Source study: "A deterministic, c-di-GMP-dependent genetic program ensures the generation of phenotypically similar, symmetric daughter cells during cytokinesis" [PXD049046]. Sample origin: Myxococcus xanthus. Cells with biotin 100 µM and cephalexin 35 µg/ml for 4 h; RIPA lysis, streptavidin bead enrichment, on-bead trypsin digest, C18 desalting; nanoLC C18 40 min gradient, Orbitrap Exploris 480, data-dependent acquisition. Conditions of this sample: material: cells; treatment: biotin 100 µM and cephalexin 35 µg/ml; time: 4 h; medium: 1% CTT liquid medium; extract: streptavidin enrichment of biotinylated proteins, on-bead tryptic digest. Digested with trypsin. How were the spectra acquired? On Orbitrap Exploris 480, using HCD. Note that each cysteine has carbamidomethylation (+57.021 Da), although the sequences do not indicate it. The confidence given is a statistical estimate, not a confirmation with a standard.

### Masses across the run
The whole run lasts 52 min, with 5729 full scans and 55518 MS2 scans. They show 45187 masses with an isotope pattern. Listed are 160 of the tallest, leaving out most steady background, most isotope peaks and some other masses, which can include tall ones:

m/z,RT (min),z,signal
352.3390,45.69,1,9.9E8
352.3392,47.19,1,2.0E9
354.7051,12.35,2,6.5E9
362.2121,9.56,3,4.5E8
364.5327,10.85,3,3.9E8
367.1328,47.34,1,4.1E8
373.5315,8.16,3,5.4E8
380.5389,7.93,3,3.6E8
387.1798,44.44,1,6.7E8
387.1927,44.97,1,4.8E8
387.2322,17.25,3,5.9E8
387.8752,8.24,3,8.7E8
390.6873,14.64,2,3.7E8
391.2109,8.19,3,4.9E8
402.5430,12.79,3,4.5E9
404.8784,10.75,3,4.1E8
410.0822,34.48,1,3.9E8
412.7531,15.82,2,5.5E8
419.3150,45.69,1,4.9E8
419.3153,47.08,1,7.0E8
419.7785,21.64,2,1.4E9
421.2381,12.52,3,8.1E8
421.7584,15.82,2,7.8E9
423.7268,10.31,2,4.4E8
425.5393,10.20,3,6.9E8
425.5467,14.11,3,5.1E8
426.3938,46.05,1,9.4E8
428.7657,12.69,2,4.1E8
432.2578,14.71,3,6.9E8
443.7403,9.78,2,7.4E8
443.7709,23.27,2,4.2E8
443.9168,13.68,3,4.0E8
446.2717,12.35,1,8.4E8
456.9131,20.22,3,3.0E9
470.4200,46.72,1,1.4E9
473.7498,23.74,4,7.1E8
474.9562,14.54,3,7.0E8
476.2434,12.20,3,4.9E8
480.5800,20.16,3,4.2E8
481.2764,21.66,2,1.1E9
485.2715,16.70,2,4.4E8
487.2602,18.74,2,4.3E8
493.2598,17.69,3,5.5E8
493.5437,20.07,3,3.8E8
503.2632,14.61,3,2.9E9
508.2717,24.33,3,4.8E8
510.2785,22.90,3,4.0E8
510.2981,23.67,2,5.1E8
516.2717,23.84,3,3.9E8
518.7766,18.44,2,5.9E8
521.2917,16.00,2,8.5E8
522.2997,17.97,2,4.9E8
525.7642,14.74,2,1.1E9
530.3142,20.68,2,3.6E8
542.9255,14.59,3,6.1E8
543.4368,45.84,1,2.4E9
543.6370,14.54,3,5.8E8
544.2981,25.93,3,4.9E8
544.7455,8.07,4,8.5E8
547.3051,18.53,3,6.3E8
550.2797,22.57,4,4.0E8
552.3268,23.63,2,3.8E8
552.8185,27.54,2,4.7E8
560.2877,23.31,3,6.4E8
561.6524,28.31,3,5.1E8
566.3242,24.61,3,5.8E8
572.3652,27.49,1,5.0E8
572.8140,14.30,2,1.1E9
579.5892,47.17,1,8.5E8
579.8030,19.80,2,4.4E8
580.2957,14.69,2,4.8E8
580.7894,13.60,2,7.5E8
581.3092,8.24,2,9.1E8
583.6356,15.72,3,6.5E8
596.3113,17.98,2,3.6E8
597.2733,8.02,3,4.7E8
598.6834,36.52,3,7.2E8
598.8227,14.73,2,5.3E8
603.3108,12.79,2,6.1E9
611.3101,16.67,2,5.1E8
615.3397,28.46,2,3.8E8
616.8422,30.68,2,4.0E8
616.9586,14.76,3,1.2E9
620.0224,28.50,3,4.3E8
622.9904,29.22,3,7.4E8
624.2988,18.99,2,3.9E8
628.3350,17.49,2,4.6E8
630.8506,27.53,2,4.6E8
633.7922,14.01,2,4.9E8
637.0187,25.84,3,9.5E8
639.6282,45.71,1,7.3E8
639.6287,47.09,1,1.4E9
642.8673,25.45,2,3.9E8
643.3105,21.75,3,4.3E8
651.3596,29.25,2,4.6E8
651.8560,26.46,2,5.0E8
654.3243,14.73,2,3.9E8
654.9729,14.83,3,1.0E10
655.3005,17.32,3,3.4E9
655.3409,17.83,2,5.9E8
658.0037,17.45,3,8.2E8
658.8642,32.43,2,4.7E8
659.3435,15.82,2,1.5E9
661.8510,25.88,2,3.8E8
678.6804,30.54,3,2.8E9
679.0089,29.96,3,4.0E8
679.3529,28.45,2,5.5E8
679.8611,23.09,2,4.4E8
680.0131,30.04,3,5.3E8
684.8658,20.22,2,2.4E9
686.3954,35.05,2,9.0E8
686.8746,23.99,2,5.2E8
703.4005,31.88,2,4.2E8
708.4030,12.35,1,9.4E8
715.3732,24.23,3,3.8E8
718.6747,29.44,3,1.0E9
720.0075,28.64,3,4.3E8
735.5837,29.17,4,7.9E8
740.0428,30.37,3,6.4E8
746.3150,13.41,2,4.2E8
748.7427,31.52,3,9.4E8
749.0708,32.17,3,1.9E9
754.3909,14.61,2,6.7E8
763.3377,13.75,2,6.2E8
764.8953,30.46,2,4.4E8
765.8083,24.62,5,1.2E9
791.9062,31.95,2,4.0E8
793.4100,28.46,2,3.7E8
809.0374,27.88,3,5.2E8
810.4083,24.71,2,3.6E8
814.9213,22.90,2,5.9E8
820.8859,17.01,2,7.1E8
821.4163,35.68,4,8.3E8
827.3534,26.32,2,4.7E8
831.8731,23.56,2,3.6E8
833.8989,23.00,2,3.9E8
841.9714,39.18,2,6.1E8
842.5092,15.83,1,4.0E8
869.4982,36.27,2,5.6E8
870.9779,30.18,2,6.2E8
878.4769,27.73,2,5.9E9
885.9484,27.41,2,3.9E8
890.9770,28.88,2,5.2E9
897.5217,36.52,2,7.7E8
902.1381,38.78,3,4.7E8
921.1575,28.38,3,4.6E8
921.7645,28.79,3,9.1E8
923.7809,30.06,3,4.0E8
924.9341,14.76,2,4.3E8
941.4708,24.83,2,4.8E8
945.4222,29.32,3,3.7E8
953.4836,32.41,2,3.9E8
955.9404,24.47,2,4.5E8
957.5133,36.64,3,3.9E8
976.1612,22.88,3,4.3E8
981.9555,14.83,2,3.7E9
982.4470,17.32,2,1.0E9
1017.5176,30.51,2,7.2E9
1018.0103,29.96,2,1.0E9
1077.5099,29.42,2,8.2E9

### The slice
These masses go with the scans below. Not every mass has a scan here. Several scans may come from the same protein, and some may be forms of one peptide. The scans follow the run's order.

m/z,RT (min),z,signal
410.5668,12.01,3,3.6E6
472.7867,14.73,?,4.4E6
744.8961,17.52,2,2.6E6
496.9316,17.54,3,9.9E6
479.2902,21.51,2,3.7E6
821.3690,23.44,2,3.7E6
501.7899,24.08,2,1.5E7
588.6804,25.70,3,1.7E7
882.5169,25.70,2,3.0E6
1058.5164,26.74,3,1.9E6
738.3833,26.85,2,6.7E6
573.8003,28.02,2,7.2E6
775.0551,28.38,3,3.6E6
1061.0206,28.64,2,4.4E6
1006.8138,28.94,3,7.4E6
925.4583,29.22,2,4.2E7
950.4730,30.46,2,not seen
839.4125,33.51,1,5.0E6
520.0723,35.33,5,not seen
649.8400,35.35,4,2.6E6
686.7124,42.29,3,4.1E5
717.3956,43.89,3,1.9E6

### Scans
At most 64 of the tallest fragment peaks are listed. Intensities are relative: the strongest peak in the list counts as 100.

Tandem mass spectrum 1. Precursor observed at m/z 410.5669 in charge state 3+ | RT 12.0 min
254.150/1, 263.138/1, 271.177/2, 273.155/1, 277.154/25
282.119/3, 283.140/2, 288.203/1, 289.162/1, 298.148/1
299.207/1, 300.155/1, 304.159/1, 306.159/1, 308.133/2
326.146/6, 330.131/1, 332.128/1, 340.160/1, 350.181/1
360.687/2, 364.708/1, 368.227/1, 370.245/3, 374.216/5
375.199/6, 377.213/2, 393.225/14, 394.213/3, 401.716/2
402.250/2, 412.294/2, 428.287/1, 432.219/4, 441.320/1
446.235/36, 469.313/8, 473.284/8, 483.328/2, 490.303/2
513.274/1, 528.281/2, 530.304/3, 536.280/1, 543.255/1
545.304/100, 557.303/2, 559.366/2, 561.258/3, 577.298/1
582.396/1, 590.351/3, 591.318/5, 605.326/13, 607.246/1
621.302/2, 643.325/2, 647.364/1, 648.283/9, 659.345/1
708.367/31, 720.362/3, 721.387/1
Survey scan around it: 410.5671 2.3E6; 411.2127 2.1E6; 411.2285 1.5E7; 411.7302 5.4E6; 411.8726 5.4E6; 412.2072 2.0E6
Peak assignments: {"648.283": "y5+", "469.313": "b5+", "432.219": "y3+", "370.245": "b4+", "561.258": "y4+", "528.281": "b10++", "304.159": "y2+", "582.396": "b6+", "441.320": "a5+", "543.255": "y4-H2O+", "299.207": "b3+"}
Putative peptide: KAVAVLSEQER, probability 90%
Another precursor seems to contribute: KAVLASEQNLR (3+, m/z 410.24): y2+ 288.203, b4+ 412.294, b5+ 483.328, y4+ 530.304, y5+ 659.345

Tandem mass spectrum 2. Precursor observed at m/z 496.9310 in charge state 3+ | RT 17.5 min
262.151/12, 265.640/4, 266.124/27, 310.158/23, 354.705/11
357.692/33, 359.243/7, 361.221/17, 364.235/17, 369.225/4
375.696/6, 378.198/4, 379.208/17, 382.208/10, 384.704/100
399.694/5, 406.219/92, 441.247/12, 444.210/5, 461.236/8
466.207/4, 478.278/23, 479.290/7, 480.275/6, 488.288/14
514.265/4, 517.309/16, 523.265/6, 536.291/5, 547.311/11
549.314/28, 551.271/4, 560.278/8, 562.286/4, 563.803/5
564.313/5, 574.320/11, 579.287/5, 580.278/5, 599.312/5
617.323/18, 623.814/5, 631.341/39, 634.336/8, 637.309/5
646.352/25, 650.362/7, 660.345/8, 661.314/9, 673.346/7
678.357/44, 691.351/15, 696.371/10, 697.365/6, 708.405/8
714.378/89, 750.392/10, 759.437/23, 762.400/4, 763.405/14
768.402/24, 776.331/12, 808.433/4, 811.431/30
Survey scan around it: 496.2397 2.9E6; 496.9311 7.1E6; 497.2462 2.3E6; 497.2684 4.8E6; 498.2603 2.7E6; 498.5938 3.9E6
Peak assignments: {"406.219": "y7++", "714.378": "y6+", "678.357": "b6+", "357.692": "y6++", "811.431": "y7+", "549.314": "b5+", "266.124": "b2+", "478.278": "b4+", "617.323": "y5+", "379.208": "b3+", "488.288": "y4+", "696.371": "y6-H2O+", "660.345": "b6-H2O+", "359.243": "y3+", "650.362": "a6+", "599.312": "y5-H2O+"}
Putative peptide: HQLVAEPPEELAR, probability 99%

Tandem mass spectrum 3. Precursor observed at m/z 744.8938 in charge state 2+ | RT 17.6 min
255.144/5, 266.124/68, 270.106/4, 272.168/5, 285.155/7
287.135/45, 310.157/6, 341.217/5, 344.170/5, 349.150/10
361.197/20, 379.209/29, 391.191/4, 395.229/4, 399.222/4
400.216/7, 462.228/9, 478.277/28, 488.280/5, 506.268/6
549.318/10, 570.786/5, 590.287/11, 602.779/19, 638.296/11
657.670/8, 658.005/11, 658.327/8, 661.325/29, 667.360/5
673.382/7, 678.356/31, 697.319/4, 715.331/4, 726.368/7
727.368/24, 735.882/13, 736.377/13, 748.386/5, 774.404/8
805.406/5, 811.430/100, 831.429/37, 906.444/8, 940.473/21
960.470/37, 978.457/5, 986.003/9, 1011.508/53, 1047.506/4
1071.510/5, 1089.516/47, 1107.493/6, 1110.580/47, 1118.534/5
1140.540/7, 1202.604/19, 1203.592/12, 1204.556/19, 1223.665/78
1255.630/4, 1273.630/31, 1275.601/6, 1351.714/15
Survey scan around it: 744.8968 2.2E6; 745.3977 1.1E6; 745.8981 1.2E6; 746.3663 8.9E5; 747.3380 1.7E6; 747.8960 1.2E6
The same neutral mass as scan 2, at another charge and at about the same time. The peaks in common include scan 2's b2+, b3+, b4+, b5+, b6+, y4+ and y7+.
Peak assignments: {"811.430": "y7+", "1223.665": "y11+", "266.124": "b2+", "1011.508": "y9+", "1110.580": "y10+", "678.356": "b6+", "379.209": "b3+", "661.325": "b6-NH3+", "478.277": "b4+", "940.473": "y8+", "361.197": "b3-H2O+", "1351.714": "y12+", "736.377": "p-NH3++", "735.882": "p-H2O++", "549.318": "b5+", "462.228": "y8-NH3++", "341.217": "internal-QLV", "667.360": "y12-H2O++", "488.280": "y4+"}
Putative peptide: HQLVAEPPEELAR, probability 99%

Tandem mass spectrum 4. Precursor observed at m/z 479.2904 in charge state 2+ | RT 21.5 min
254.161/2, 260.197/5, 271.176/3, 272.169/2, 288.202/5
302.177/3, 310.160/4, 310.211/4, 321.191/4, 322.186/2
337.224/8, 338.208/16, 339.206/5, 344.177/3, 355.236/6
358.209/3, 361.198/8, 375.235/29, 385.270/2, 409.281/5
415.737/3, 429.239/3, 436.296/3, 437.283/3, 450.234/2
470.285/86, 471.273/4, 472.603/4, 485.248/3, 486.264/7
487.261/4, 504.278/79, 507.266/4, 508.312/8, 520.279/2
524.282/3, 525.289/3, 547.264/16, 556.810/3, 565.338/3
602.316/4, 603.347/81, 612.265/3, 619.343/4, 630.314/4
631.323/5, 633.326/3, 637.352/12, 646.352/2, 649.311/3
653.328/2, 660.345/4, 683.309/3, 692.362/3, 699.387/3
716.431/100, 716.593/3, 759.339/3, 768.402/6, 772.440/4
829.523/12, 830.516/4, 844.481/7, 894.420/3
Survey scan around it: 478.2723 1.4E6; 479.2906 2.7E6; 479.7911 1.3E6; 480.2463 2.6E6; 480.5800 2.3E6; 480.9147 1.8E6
Peak assignments: {"716.431": "y6+", "470.285": "p-H2O++", "603.347": "y5+", "504.278": "y4+", "375.235": "y3+", "338.208": "b3-NH3+", "829.523": "y7+", "337.224": "b3-H2O+", "486.264": "y4-H2O+", "355.236": "b3+", "288.202": "y2+", "565.338": "b5-H2O+", "358.209": "y3-NH3+", "302.177": "y5++", "436.296": "b4-H2O+", "271.176": "y2-NH3+"}
Putative peptide: QLLVESLR, probability 99%

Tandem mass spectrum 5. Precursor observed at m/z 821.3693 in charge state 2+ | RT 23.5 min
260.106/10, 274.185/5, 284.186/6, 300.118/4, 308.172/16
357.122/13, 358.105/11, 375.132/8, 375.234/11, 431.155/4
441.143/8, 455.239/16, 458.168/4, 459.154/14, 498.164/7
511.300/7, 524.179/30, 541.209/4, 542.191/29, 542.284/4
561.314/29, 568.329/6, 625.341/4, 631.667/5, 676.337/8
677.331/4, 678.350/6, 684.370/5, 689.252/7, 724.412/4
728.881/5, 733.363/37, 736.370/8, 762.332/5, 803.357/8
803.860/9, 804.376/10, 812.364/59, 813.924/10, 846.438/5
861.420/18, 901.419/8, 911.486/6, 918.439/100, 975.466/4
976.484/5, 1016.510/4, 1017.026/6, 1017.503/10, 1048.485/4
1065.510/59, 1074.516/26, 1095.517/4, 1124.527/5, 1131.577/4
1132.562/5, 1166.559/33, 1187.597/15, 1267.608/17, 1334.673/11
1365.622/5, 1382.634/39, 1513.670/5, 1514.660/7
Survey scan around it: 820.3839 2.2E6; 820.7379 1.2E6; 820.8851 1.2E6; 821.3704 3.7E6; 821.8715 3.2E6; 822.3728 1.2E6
Peak assignments: {"918.439": "y8+", "812.364": "p-H2O++", "1065.510": "y9+", "1382.634": "y12+", "733.363": "y6+", "1166.559": "y10+", "561.314": "y4+", "861.420": "y7+", "1267.608": "y11+", "459.154": "b4-NH3+", "357.122": "b3-H2O+", "358.105": "b3-NH3+", "375.234": "y3+", "260.106": "b2+", "375.132": "b3+", "676.337": "y5+", "901.419": "y8-NH3+", "274.185": "y2+", "1513.670": "y13+", "458.168": "b4-H2O+", "1048.485": "y9-NH3+"}
Putative peptide: QMDTTFGQGDWTVR, probability 99%

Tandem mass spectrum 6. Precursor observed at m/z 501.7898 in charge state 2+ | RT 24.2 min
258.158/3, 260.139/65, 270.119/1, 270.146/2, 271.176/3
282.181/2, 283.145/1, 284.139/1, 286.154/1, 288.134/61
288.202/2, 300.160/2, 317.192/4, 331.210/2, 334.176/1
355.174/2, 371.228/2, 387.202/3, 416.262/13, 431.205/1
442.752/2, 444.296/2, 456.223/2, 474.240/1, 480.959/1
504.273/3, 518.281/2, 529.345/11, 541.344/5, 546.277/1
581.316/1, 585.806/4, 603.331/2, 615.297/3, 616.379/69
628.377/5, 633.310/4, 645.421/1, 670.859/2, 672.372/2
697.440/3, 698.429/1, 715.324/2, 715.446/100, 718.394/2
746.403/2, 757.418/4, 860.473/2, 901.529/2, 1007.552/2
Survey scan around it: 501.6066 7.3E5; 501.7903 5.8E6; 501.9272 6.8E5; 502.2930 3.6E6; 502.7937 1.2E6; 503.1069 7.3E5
Peak assignments: {"715.446": "y7+", "616.379": "y6+", "260.139": "a2+", "288.134": "b2+", "416.262": "y4+", "529.345": "y5+", "757.418": "b7+", "317.192": "y3+", "387.202": "b3+", "697.440": "y7-H2O+", "258.158": "internal-WV-CO", "901.529": "y8+", "442.752": "y8-NH3++", "456.223": "b4-H2O+", "371.228": "internal-SIVA", "474.240": "b4+", "286.154": "internal-WV"}
Putative peptide: TWVSIVAAR, probability 99%

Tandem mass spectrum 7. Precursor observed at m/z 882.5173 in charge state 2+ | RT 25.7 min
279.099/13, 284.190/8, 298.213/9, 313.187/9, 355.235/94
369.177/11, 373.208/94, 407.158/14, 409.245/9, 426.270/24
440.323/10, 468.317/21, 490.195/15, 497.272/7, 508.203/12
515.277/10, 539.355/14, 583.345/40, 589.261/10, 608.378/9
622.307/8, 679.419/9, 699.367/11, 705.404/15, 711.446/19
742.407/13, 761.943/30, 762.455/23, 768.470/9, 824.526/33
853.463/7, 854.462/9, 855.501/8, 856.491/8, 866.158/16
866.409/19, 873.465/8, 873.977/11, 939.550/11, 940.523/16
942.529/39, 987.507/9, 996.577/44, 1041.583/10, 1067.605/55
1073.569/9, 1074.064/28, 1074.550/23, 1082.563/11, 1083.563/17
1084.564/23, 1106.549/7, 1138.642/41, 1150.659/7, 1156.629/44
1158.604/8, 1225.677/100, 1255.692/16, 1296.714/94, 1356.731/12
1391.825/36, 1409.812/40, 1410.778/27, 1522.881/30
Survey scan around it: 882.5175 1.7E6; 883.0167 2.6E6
Peak assignments: {"1225.677": "y12+", "355.235": "b3+", "373.208": "y3+", "1296.714": "y13+", "1067.605": "y10+", "996.577": "y9+", "1138.642": "y11+", "1409.812": "y14+", "583.345": "y5+", "1391.825": "b14+", "824.526": "y7+", "761.943": "y15++", "1522.881": "y15+", "426.270": "internal-QLLA", "468.317": "b4+", "711.446": "y6+", "940.523": "b10+", "705.404": "y14++", "539.355": "b5+", "939.550": "y8+", "440.323": "a4+", "298.213": "internal-LLA", "608.378": "b6-H2O+", "768.470": "b8+", "679.419": "b7-H2O+"}
Putative peptide: LQLLASAAGDIKPIPEK, probability 99%
Another precursor seems to contribute: YDQTVDVSINLGVDPK (2+, m/z 881.94): b2+ 279.099, b3+ 407.158, b4+ 508.203, y7+ 742.407, y9+ 942.529, y11+ 1156.629, y12+ 1255.692, y13+ 1356.731

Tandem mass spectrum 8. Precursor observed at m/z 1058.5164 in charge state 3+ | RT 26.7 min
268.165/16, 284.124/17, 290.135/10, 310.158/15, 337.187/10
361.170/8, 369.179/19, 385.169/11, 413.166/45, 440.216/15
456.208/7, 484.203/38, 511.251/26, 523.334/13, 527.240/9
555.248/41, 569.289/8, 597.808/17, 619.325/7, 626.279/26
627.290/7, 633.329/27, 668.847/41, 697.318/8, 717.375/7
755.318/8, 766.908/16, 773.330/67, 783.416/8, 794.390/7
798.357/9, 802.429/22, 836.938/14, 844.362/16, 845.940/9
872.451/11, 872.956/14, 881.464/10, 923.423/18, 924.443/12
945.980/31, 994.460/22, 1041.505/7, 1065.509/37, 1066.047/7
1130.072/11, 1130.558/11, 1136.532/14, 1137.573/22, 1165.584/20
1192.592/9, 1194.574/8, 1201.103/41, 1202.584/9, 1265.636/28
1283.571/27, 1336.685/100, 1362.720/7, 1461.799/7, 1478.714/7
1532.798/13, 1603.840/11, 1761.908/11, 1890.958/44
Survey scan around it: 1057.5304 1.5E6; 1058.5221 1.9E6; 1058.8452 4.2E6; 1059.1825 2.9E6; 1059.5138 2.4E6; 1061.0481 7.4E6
Peak assignments: {"1336.685": "b11+", "773.330": "y8+", "413.166": "internal-PEGE", "1890.958": "b17+", "1201.103": "b23++", "668.847": "b11++", "484.203": "internal-PEGEA", "945.980": "b17++", "1265.636": "b10+", "633.329": "b10++", "1283.571": "y14+", "511.251": "internal-PAAEAA", "802.429": "b14++", "1137.573": "b8+", "1165.584": "b22++", "369.179": "internal-AEPA", "284.124": "internal-PEG", "597.808": "b9++", "268.165": "internal-GPL", "766.908": "b13++", "844.362": "y9+", "440.216": "internal-PAAEA", "836.938": "b15-H2O++", "872.956": "b16-NH3++", "1532.798": "b13+", "523.334": "b5+", "872.451": "b16-H2O++", "1761.908": "b16+", "385.169": "internal-SAEP", "1603.840": "b14+", "1130.072": "b21++", "290.135": "y3+", "881.464": "b16++", "1192.592": "b23-NH3++", "845.940": "b15++", "755.318": "y8-H2O+", "783.416": "b7+", "361.170": "y4+", "717.375": "b12++"}
Putative peptide: RGPLVEMK[+226.0776]GAAPVASAEPAAEAAPEGEAAAE, probability 45%

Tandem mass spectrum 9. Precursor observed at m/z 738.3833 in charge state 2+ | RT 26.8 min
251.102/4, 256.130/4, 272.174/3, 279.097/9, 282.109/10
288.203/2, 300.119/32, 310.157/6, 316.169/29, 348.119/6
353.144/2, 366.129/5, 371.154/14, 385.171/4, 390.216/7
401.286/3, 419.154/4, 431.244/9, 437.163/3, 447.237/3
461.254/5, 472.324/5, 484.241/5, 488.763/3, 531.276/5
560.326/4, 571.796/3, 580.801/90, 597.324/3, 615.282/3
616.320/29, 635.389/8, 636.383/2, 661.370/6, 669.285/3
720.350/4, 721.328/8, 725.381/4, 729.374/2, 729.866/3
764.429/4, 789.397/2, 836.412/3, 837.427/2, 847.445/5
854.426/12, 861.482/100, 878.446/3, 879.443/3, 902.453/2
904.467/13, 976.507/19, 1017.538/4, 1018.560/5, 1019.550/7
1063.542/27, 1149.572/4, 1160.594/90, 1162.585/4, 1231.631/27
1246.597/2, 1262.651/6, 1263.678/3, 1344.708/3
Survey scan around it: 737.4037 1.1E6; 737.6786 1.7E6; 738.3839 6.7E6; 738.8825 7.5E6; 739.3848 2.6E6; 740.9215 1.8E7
Peak assignments: {"861.482": "y7+", "1160.594": "y10+", "580.801": "y10++", "300.119": "internal-PSD", "316.169": "b3+", "616.320": "y11++", "1231.631": "y11+", "1063.542": "y9+", "976.507": "y8+", "371.154": "internal-APSD", "282.109": "internal-PSD-H2O", "431.244": "y7++", "635.389": "y5+", "472.324": "y4+", "256.130": "internal-APS", "764.429": "y6+", "401.286": "y3+", "729.866": "p-NH3++", "488.763": "y8++", "571.796": "y10-H2O++", "1344.708": "y12+", "615.282": "b6+", "288.203": "y2+", "729.374": "p-H2O++"}
Putative peptide: MLAPSDPEYALLR, probability 99%
Another precursor seems to contribute: SKELTTEIDNNIEQISSYK (3+, m/z 738.04): y4+ 484.241, y5+ 597.324, y6+ 725.381, b7+ 789.397, y7+ 854.426

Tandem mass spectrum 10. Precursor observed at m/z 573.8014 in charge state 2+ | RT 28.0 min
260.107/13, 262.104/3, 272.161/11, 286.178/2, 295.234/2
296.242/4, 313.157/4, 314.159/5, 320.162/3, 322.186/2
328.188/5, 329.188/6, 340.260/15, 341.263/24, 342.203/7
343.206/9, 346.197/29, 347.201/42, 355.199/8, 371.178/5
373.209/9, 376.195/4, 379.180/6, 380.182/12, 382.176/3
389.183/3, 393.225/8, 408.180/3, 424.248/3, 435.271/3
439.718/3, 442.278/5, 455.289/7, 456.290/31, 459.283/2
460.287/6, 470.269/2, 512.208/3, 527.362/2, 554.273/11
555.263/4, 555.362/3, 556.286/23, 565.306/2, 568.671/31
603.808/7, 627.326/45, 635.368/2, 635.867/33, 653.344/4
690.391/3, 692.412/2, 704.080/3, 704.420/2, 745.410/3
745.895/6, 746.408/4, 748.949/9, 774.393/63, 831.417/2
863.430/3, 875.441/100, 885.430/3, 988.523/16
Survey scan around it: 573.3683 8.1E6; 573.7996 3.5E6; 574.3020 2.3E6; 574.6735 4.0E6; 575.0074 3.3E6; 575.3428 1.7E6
Peak assignments: {"875.441": "y7+", "774.393": "y6+", "627.326": "y5+", "556.286": "y4+", "988.523": "y8+", "272.161": "b3+", "373.209": "b4+", "393.225": "y3+", "355.199": "b4-H2O+", "376.195": "y3-NH3+", "320.162": "internal-TFA", "382.176": "internal-FAY", "286.178": "internal-AIT"}
Putative peptide: SAITFAYFAR, probability 99%

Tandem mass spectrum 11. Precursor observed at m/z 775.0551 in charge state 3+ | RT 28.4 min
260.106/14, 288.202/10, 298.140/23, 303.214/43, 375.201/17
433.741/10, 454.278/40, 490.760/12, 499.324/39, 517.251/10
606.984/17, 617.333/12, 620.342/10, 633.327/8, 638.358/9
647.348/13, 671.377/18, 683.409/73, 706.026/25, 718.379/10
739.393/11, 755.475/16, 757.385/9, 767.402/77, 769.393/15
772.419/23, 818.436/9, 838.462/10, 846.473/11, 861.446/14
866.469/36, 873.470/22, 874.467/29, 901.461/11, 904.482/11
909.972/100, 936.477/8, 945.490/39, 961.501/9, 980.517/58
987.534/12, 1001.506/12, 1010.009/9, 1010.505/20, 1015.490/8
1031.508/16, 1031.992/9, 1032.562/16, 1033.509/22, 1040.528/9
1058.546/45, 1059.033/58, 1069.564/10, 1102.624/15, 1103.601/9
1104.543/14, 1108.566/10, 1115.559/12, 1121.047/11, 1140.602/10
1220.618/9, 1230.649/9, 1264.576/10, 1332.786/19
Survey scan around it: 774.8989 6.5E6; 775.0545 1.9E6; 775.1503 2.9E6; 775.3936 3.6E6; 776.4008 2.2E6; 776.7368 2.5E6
Peak assignments: {"499.324": "y5+", "874.467": "b8+", "772.419": "y8+", "1033.509": "y10+", "873.470": "y9+", "671.377": "y7+", "1104.543": "y11+", "987.534": "b9+", "846.473": "a8+", "517.251": "y10++", "1264.576": "y12+", "1015.490": "y10-H2O+"}
Putative peptide: ILQGADLYLACACTTGDPAALK as its M+1 isotope, probability 90%

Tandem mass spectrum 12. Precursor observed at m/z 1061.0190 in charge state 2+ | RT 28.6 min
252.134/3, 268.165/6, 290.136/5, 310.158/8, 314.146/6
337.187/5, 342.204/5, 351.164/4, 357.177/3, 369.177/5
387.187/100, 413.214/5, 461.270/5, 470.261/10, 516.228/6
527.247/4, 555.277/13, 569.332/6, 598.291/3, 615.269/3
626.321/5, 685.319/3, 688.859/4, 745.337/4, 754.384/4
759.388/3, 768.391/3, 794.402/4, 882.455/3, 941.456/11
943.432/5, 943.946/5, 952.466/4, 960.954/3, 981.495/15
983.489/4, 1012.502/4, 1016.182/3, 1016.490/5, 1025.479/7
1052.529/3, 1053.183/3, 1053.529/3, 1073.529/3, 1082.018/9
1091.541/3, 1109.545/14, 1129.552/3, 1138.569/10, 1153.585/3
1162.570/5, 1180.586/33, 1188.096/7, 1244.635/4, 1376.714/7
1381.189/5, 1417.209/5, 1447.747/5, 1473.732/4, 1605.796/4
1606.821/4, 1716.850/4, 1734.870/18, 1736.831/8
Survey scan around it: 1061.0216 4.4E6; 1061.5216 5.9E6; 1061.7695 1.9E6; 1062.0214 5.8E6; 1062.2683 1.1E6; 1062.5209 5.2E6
Peak assignments: {"387.187": "y4+", "1180.586": "b10+", "1734.870": "b16+", "981.495": "b7+", "1109.545": "b9+", "555.277": "internal-PVASAE", "941.456": "y10+", "1736.831": "y16-H2O+", "1376.714": "b12+", "516.228": "y5+", "268.165": "b3+", "1447.747": "b13+", "342.204": "internal-LVE", "369.177": "y4-H2O+", "1162.570": "b10-H2O+", "290.136": "y3+", "794.402": "b15-H2O++", "745.337": "y8+", "1605.796": "b15+", "1012.502": "y11+", "688.859": "b12++", "1716.850": "b16-H2O+", "759.388": "b14-NH3++", "1052.529": "p-NH3++", "1091.541": "b9-H2O+"}
Putative peptide: GPLVEMK[+226.0776]GAAPVASAEPAAE, probability 40%

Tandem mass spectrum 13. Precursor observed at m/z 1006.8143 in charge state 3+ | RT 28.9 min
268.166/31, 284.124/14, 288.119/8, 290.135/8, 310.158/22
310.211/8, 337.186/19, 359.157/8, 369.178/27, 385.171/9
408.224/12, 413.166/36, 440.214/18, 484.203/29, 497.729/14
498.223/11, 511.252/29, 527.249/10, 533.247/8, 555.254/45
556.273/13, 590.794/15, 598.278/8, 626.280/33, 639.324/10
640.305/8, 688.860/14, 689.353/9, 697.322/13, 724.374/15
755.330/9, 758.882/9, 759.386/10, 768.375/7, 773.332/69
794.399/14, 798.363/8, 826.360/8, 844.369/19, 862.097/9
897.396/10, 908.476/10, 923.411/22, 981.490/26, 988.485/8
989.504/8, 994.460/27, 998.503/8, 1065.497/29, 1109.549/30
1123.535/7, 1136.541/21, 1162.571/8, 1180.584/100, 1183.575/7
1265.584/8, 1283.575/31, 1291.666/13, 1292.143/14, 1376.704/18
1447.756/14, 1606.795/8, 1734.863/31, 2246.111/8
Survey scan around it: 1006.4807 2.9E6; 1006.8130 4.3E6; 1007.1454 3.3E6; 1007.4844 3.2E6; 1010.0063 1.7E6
Peak assignments: {"1180.584": "b10+", "773.332": "y8+", "413.166": "internal-PEGE", "1734.863": "b16+", "268.166": "b3+", "1283.575": "y14+", "1109.549": "b9+", "484.203": "internal-PEGEA", "511.252": "b8-NH3++", "369.178": "internal-AEPA", "981.490": "b7+", "844.369": "y9+", "1376.704": "b12+", "440.214": "internal-PAAEA", "590.794": "b10++", "724.374": "b13++", "1447.756": "b13+", "794.399": "b15-H2O++", "688.860": "b12++", "284.124": "internal-PEG", "639.324": "b11++", "897.396": "y10-H2O+", "759.386": "b14-NH3++", "758.882": "b14-H2O++", "385.171": "internal-SAEP", "359.157": "internal-ASAE", "290.135": "y3+", "826.360": "y9-H2O+", "288.119": "internal-SAE", "1162.571": "b10-H2O+", "310.211": "internal-PLV"}
Putative peptide: GPLVEMK[+226.0776]GAAPVASAEPAAEAAPEGEAAAE as its M+1 isotope, probability 40%

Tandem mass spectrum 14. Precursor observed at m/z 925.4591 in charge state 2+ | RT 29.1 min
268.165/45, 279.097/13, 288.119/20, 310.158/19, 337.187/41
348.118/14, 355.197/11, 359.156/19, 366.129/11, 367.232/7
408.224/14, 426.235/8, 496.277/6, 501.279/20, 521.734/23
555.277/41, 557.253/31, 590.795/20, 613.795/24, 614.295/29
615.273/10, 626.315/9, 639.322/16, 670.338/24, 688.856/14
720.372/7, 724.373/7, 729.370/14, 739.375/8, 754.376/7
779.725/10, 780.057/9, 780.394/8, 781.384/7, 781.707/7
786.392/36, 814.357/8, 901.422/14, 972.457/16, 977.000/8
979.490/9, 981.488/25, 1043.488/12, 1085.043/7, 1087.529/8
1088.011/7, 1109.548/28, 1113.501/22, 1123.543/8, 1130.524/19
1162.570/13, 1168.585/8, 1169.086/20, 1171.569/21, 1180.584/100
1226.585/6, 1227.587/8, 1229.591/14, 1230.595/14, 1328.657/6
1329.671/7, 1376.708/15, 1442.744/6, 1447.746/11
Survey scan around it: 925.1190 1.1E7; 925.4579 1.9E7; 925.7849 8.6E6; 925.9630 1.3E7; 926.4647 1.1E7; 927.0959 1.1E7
Peak assignments: {"1180.584": "b10+", "268.165": "b3+", "555.277": "b9++", "1109.548": "b9+", "981.488": "b7+", "670.338": "y7+", "288.119": "internal-SAE", "590.795": "b10++", "359.156": "internal-ASAE", "639.322": "b11++", "1376.708": "b12+", "688.856": "b12++", "1162.570": "b10-H2O+", "1447.746": "b13+", "355.197": "internal-PVAS", "426.235": "internal-PVASA", "724.373": "b13++", "367.232": "b4+", "496.277": "b5+"}
Putative peptide: GPLVEMK[+226.0776]GAAPVASAEP, probability 90%

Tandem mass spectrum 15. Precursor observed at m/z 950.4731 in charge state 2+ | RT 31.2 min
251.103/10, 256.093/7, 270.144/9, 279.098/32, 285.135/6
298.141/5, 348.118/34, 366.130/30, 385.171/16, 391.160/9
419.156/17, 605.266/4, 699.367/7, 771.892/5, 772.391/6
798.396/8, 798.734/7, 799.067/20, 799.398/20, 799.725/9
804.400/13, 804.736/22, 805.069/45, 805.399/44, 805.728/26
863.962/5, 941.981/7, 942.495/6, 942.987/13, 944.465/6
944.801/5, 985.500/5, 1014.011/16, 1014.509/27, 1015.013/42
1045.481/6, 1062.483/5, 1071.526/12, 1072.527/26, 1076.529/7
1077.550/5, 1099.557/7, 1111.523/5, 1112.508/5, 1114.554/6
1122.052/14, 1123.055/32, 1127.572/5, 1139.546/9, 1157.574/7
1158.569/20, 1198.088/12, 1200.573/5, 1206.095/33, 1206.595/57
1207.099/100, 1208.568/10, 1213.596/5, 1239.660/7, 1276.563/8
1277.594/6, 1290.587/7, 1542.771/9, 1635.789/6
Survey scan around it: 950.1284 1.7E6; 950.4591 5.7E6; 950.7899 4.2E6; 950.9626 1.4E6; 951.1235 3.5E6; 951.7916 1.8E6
Peak assignments: no ion series assigned
Putative peptide: not identified

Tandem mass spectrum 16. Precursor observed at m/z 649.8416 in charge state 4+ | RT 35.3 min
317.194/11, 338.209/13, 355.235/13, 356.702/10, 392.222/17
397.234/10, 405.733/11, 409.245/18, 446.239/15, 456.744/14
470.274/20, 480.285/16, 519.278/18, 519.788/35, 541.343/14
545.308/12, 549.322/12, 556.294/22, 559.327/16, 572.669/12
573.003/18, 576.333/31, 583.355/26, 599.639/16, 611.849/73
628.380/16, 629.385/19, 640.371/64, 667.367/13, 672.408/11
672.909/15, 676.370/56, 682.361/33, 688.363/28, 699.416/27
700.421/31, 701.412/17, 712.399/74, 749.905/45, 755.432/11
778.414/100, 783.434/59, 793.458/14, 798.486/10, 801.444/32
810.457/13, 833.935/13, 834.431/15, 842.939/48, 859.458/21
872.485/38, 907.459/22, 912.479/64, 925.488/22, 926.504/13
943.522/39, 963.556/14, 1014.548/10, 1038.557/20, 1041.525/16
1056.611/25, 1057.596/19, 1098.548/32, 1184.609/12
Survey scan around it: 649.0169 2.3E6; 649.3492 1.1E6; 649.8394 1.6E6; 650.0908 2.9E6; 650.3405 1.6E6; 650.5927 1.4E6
Peak assignments: {"778.414": "y14++", "712.399": "b6+", "611.849": "y11++", "912.479": "b8+", "783.434": "b7+", "676.370": "y12++", "842.939": "y15++", "749.905": "y13++", "519.788": "y9++", "682.361": "y6+", "1098.548": "b10+", "576.333": "y10++", "583.355": "b5+", "907.459": "y16++", "925.488": "y8+", "1038.557": "y9+", "470.274": "b4+", "519.278": "y14+++", "392.222": "b7++", "1041.525": "b9+", "834.431": "y15-NH3++", "446.239": "y4+", "456.744": "b8++", "810.457": "y7+", "667.367": "y12-H2O++", "833.935": "y15-H2O++", "545.308": "y5+", "317.194": "y3+", "405.733": "y7++", "356.702": "b6++"}
Putative peptide: LRAELEAEEGFEALLDKHVEAAR, probability 99%
Another precursor seems to contribute: TLAESYGFLYVASGPLVR (3+, m/z 648.35): y5+ 541.343, y6+ 628.380, y7+ 699.416, y8+ 798.486

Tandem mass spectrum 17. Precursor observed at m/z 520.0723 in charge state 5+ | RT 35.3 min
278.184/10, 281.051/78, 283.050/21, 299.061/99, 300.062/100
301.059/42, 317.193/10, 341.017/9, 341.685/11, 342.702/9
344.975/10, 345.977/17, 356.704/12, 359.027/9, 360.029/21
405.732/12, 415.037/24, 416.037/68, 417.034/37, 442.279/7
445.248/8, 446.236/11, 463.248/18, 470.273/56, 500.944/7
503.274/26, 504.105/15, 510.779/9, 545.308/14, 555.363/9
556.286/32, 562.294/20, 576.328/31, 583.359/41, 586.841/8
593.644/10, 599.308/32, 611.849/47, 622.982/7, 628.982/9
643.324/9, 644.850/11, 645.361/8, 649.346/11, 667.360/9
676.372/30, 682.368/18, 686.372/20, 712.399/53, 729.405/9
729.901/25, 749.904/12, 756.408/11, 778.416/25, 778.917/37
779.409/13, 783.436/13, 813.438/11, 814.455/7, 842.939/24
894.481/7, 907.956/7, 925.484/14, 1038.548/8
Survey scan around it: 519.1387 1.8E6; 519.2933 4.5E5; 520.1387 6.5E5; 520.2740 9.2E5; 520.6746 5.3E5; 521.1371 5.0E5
The same neutral mass as scan 16, in a different charge state and at about the same time. The peaks in common include that scan's y7++, y8+, y10++, y11++, y12++, y13++, y14++ and y15++.
Peak assignments: {"470.273": "b4+", "712.399": "b6+", "611.849": "y11++", "583.359": "b5+", "778.917": "y14++ isotope", "576.328": "y10++", "676.372": "y12++", "778.416": "y14++", "842.939": "y15++", "562.294": "y15+++", "682.368": "y6+", "463.248": "y8++", "545.308": "y5+", "925.484": "y8+", "783.436": "b7+", "749.904": "y13++", "405.732": "y7++", "356.704": "b6++", "341.685": "y6++", "446.236": "y4+", "317.193": "y3+", "667.360": "y12-H2O++", "510.779": "y9-H2O++", "555.363": "a5+", "628.982": "y17+++", "442.279": "a4+"}
Putative peptide: LRAELEAEEGFEALLDKHVEAAR, probability 99%

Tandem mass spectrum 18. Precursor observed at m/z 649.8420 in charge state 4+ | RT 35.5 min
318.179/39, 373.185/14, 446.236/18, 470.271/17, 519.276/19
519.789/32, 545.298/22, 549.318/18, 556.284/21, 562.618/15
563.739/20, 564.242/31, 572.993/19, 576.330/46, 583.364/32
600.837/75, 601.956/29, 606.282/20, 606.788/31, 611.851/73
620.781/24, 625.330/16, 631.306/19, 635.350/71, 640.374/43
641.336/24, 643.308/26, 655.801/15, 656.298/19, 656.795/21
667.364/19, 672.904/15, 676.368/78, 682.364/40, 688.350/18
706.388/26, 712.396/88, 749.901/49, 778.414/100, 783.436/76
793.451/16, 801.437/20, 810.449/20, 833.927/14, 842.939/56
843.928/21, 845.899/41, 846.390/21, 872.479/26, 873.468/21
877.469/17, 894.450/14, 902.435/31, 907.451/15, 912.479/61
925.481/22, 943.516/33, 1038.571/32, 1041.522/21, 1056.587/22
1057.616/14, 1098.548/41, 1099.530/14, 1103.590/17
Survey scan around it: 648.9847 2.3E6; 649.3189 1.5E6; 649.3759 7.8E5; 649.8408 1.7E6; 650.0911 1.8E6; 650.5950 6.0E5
The same precursor as scan 16 and at about the same time. Recurring here: that scan's y10++, y11++, y12++, y13++, y14++, y14+++, y15++ and y16++.
Peak assignments: {"778.414": "y14++", "712.396": "b6+", "676.368": "y12++", "783.436": "b7+", "611.851": "y11++", "912.479": "b8+", "842.939": "y15++", "749.901": "y13++", "576.330": "y10++", "1098.548": "b10+", "682.364": "y6+", "519.789": "y9++", "583.364": "b5+", "1038.571": "y9+", "545.298": "y5+", "925.481": "y8+", "1041.522": "b9+", "810.449": "y7+", "519.276": "y14+++", "667.364": "y12-H2O++", "446.236": "y4+", "470.271": "b4+", "907.451": "y16++", "833.927": "y15-H2O++", "894.450": "b8-H2O+"}
Putative peptide: LRAELEAEEGFEALLDKHVEAAR, probability 99%

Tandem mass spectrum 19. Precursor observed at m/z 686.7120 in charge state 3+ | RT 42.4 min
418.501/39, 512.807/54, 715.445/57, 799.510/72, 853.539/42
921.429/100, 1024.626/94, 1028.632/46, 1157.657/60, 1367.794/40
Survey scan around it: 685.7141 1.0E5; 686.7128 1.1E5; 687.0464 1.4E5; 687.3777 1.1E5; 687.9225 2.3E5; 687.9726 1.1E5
Peak assignments: {"921.429": "b8+", "1024.626": "y9+", "799.510": "y7+", "512.807": "y9++"}
Putative peptide: LHEPSVEELPQLLDALVR, probability 60%

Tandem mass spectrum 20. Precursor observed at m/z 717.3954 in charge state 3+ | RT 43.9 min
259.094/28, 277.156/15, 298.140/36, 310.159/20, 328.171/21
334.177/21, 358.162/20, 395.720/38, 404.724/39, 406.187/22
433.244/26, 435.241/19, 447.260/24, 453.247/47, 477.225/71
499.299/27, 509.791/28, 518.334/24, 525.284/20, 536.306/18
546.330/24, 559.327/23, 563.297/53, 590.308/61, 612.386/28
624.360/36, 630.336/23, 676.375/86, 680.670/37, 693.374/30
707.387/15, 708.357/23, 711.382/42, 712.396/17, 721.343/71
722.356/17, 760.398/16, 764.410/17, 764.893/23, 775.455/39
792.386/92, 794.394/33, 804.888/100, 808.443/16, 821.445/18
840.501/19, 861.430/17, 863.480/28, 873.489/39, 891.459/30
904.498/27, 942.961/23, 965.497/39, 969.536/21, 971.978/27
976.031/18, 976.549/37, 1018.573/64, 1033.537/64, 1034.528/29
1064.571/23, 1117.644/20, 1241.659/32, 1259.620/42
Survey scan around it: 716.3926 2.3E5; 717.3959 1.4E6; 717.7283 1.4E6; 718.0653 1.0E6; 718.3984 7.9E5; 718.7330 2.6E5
Peak assignments: no ion series assigned
Putative peptide: unidentified

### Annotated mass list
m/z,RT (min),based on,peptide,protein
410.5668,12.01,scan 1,KAVAVLSEQER,DNA-binding regulatory protein (Q1DBL3)
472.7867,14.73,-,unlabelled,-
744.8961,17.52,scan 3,HQLVAEPPEELAR,DNA-binding regulatory protein (Q1DBL3)
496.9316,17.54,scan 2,HQLVAEPPEELAR,DNA-binding regulatory protein (Q1DBL3)
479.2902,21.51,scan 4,QLLVESLR,DNA-binding regulatory protein (Q1DBL3)
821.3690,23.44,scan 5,QMDTTFGQGDWTVR,Class II aldolase/adducin domain protein (Q1CXM4)
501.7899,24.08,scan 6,TWVSIVAAR,DNA-binding regulatory protein (Q1DBL3)
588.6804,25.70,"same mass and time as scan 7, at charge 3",LQLLASAAGDIKPIPEK,Class II aldolase/adducin domain protein (Q1CXM4)
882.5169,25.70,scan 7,LQLLASAAGDIKPIPEK,Class II aldolase/adducin domain protein (Q1CXM4)
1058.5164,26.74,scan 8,RGPLVEMK[+226.0776]GAAPVASAEPAAEAAPEGEAAAE (only a guess),"rpsB, if the peptide is right"
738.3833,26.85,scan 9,MLAPSDPEYALLR,DNA-binding regulatory protein (Q1DBL3)
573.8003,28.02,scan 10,SAITFAYFAR,Class II aldolase/adducin domain protein (Q1CXM4)
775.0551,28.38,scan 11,ILQGADLYLACACTTGDPAALK as its M+1 isotope,DNA-binding regulatory protein (Q1DBL3)
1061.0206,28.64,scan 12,GPLVEMK[+226.0776]GAAPVASAEPAAE (only a guess),"rpsB, if the peptide is right"
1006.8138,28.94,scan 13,GPLVEMK[+226.0776]GAAPVASAEPAAEAAPEGEAAAE as its M+1 isotope (only a guess),"rpsB, if the peptide is right"
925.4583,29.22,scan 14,GPLVEMK[+226.0776]GAAPVASAEP,rpsB
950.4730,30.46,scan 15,unlabelled,-
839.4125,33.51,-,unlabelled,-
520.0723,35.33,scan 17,LRAELEAEEGFEALLDKHVEAAR,DNA-binding regulatory protein (Q1DBL3)
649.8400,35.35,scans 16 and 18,LRAELEAEEGFEALLDKHVEAAR,DNA-binding regulatory protein (Q1DBL3)
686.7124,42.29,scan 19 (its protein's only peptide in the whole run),LHEPSVEELPQLLDALVR (uncertain),"Thioesterase (A0AAE6G1I0), if the peptide is right (rests on one peptide)"
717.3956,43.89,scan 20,unlabelled,-

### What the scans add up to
- Scans 1, 2, 3, 4, 6, 9, 11, 16, 17 and 18: 7 peptides of DNA-binding regulatory protein (MXAN_1709, Q1DBL3). These scans cover residues 22-44, 76-97, 152-160, 172-197 and 202-220 of its 297 residues.
- Scans 5, 7 and 10: 3 peptides of Class II aldolase/adducin domain protein (MXAN_6732, Q1CXM4). These scans cover residues 19-32, 209-225 and 240-249 of its 260 residues.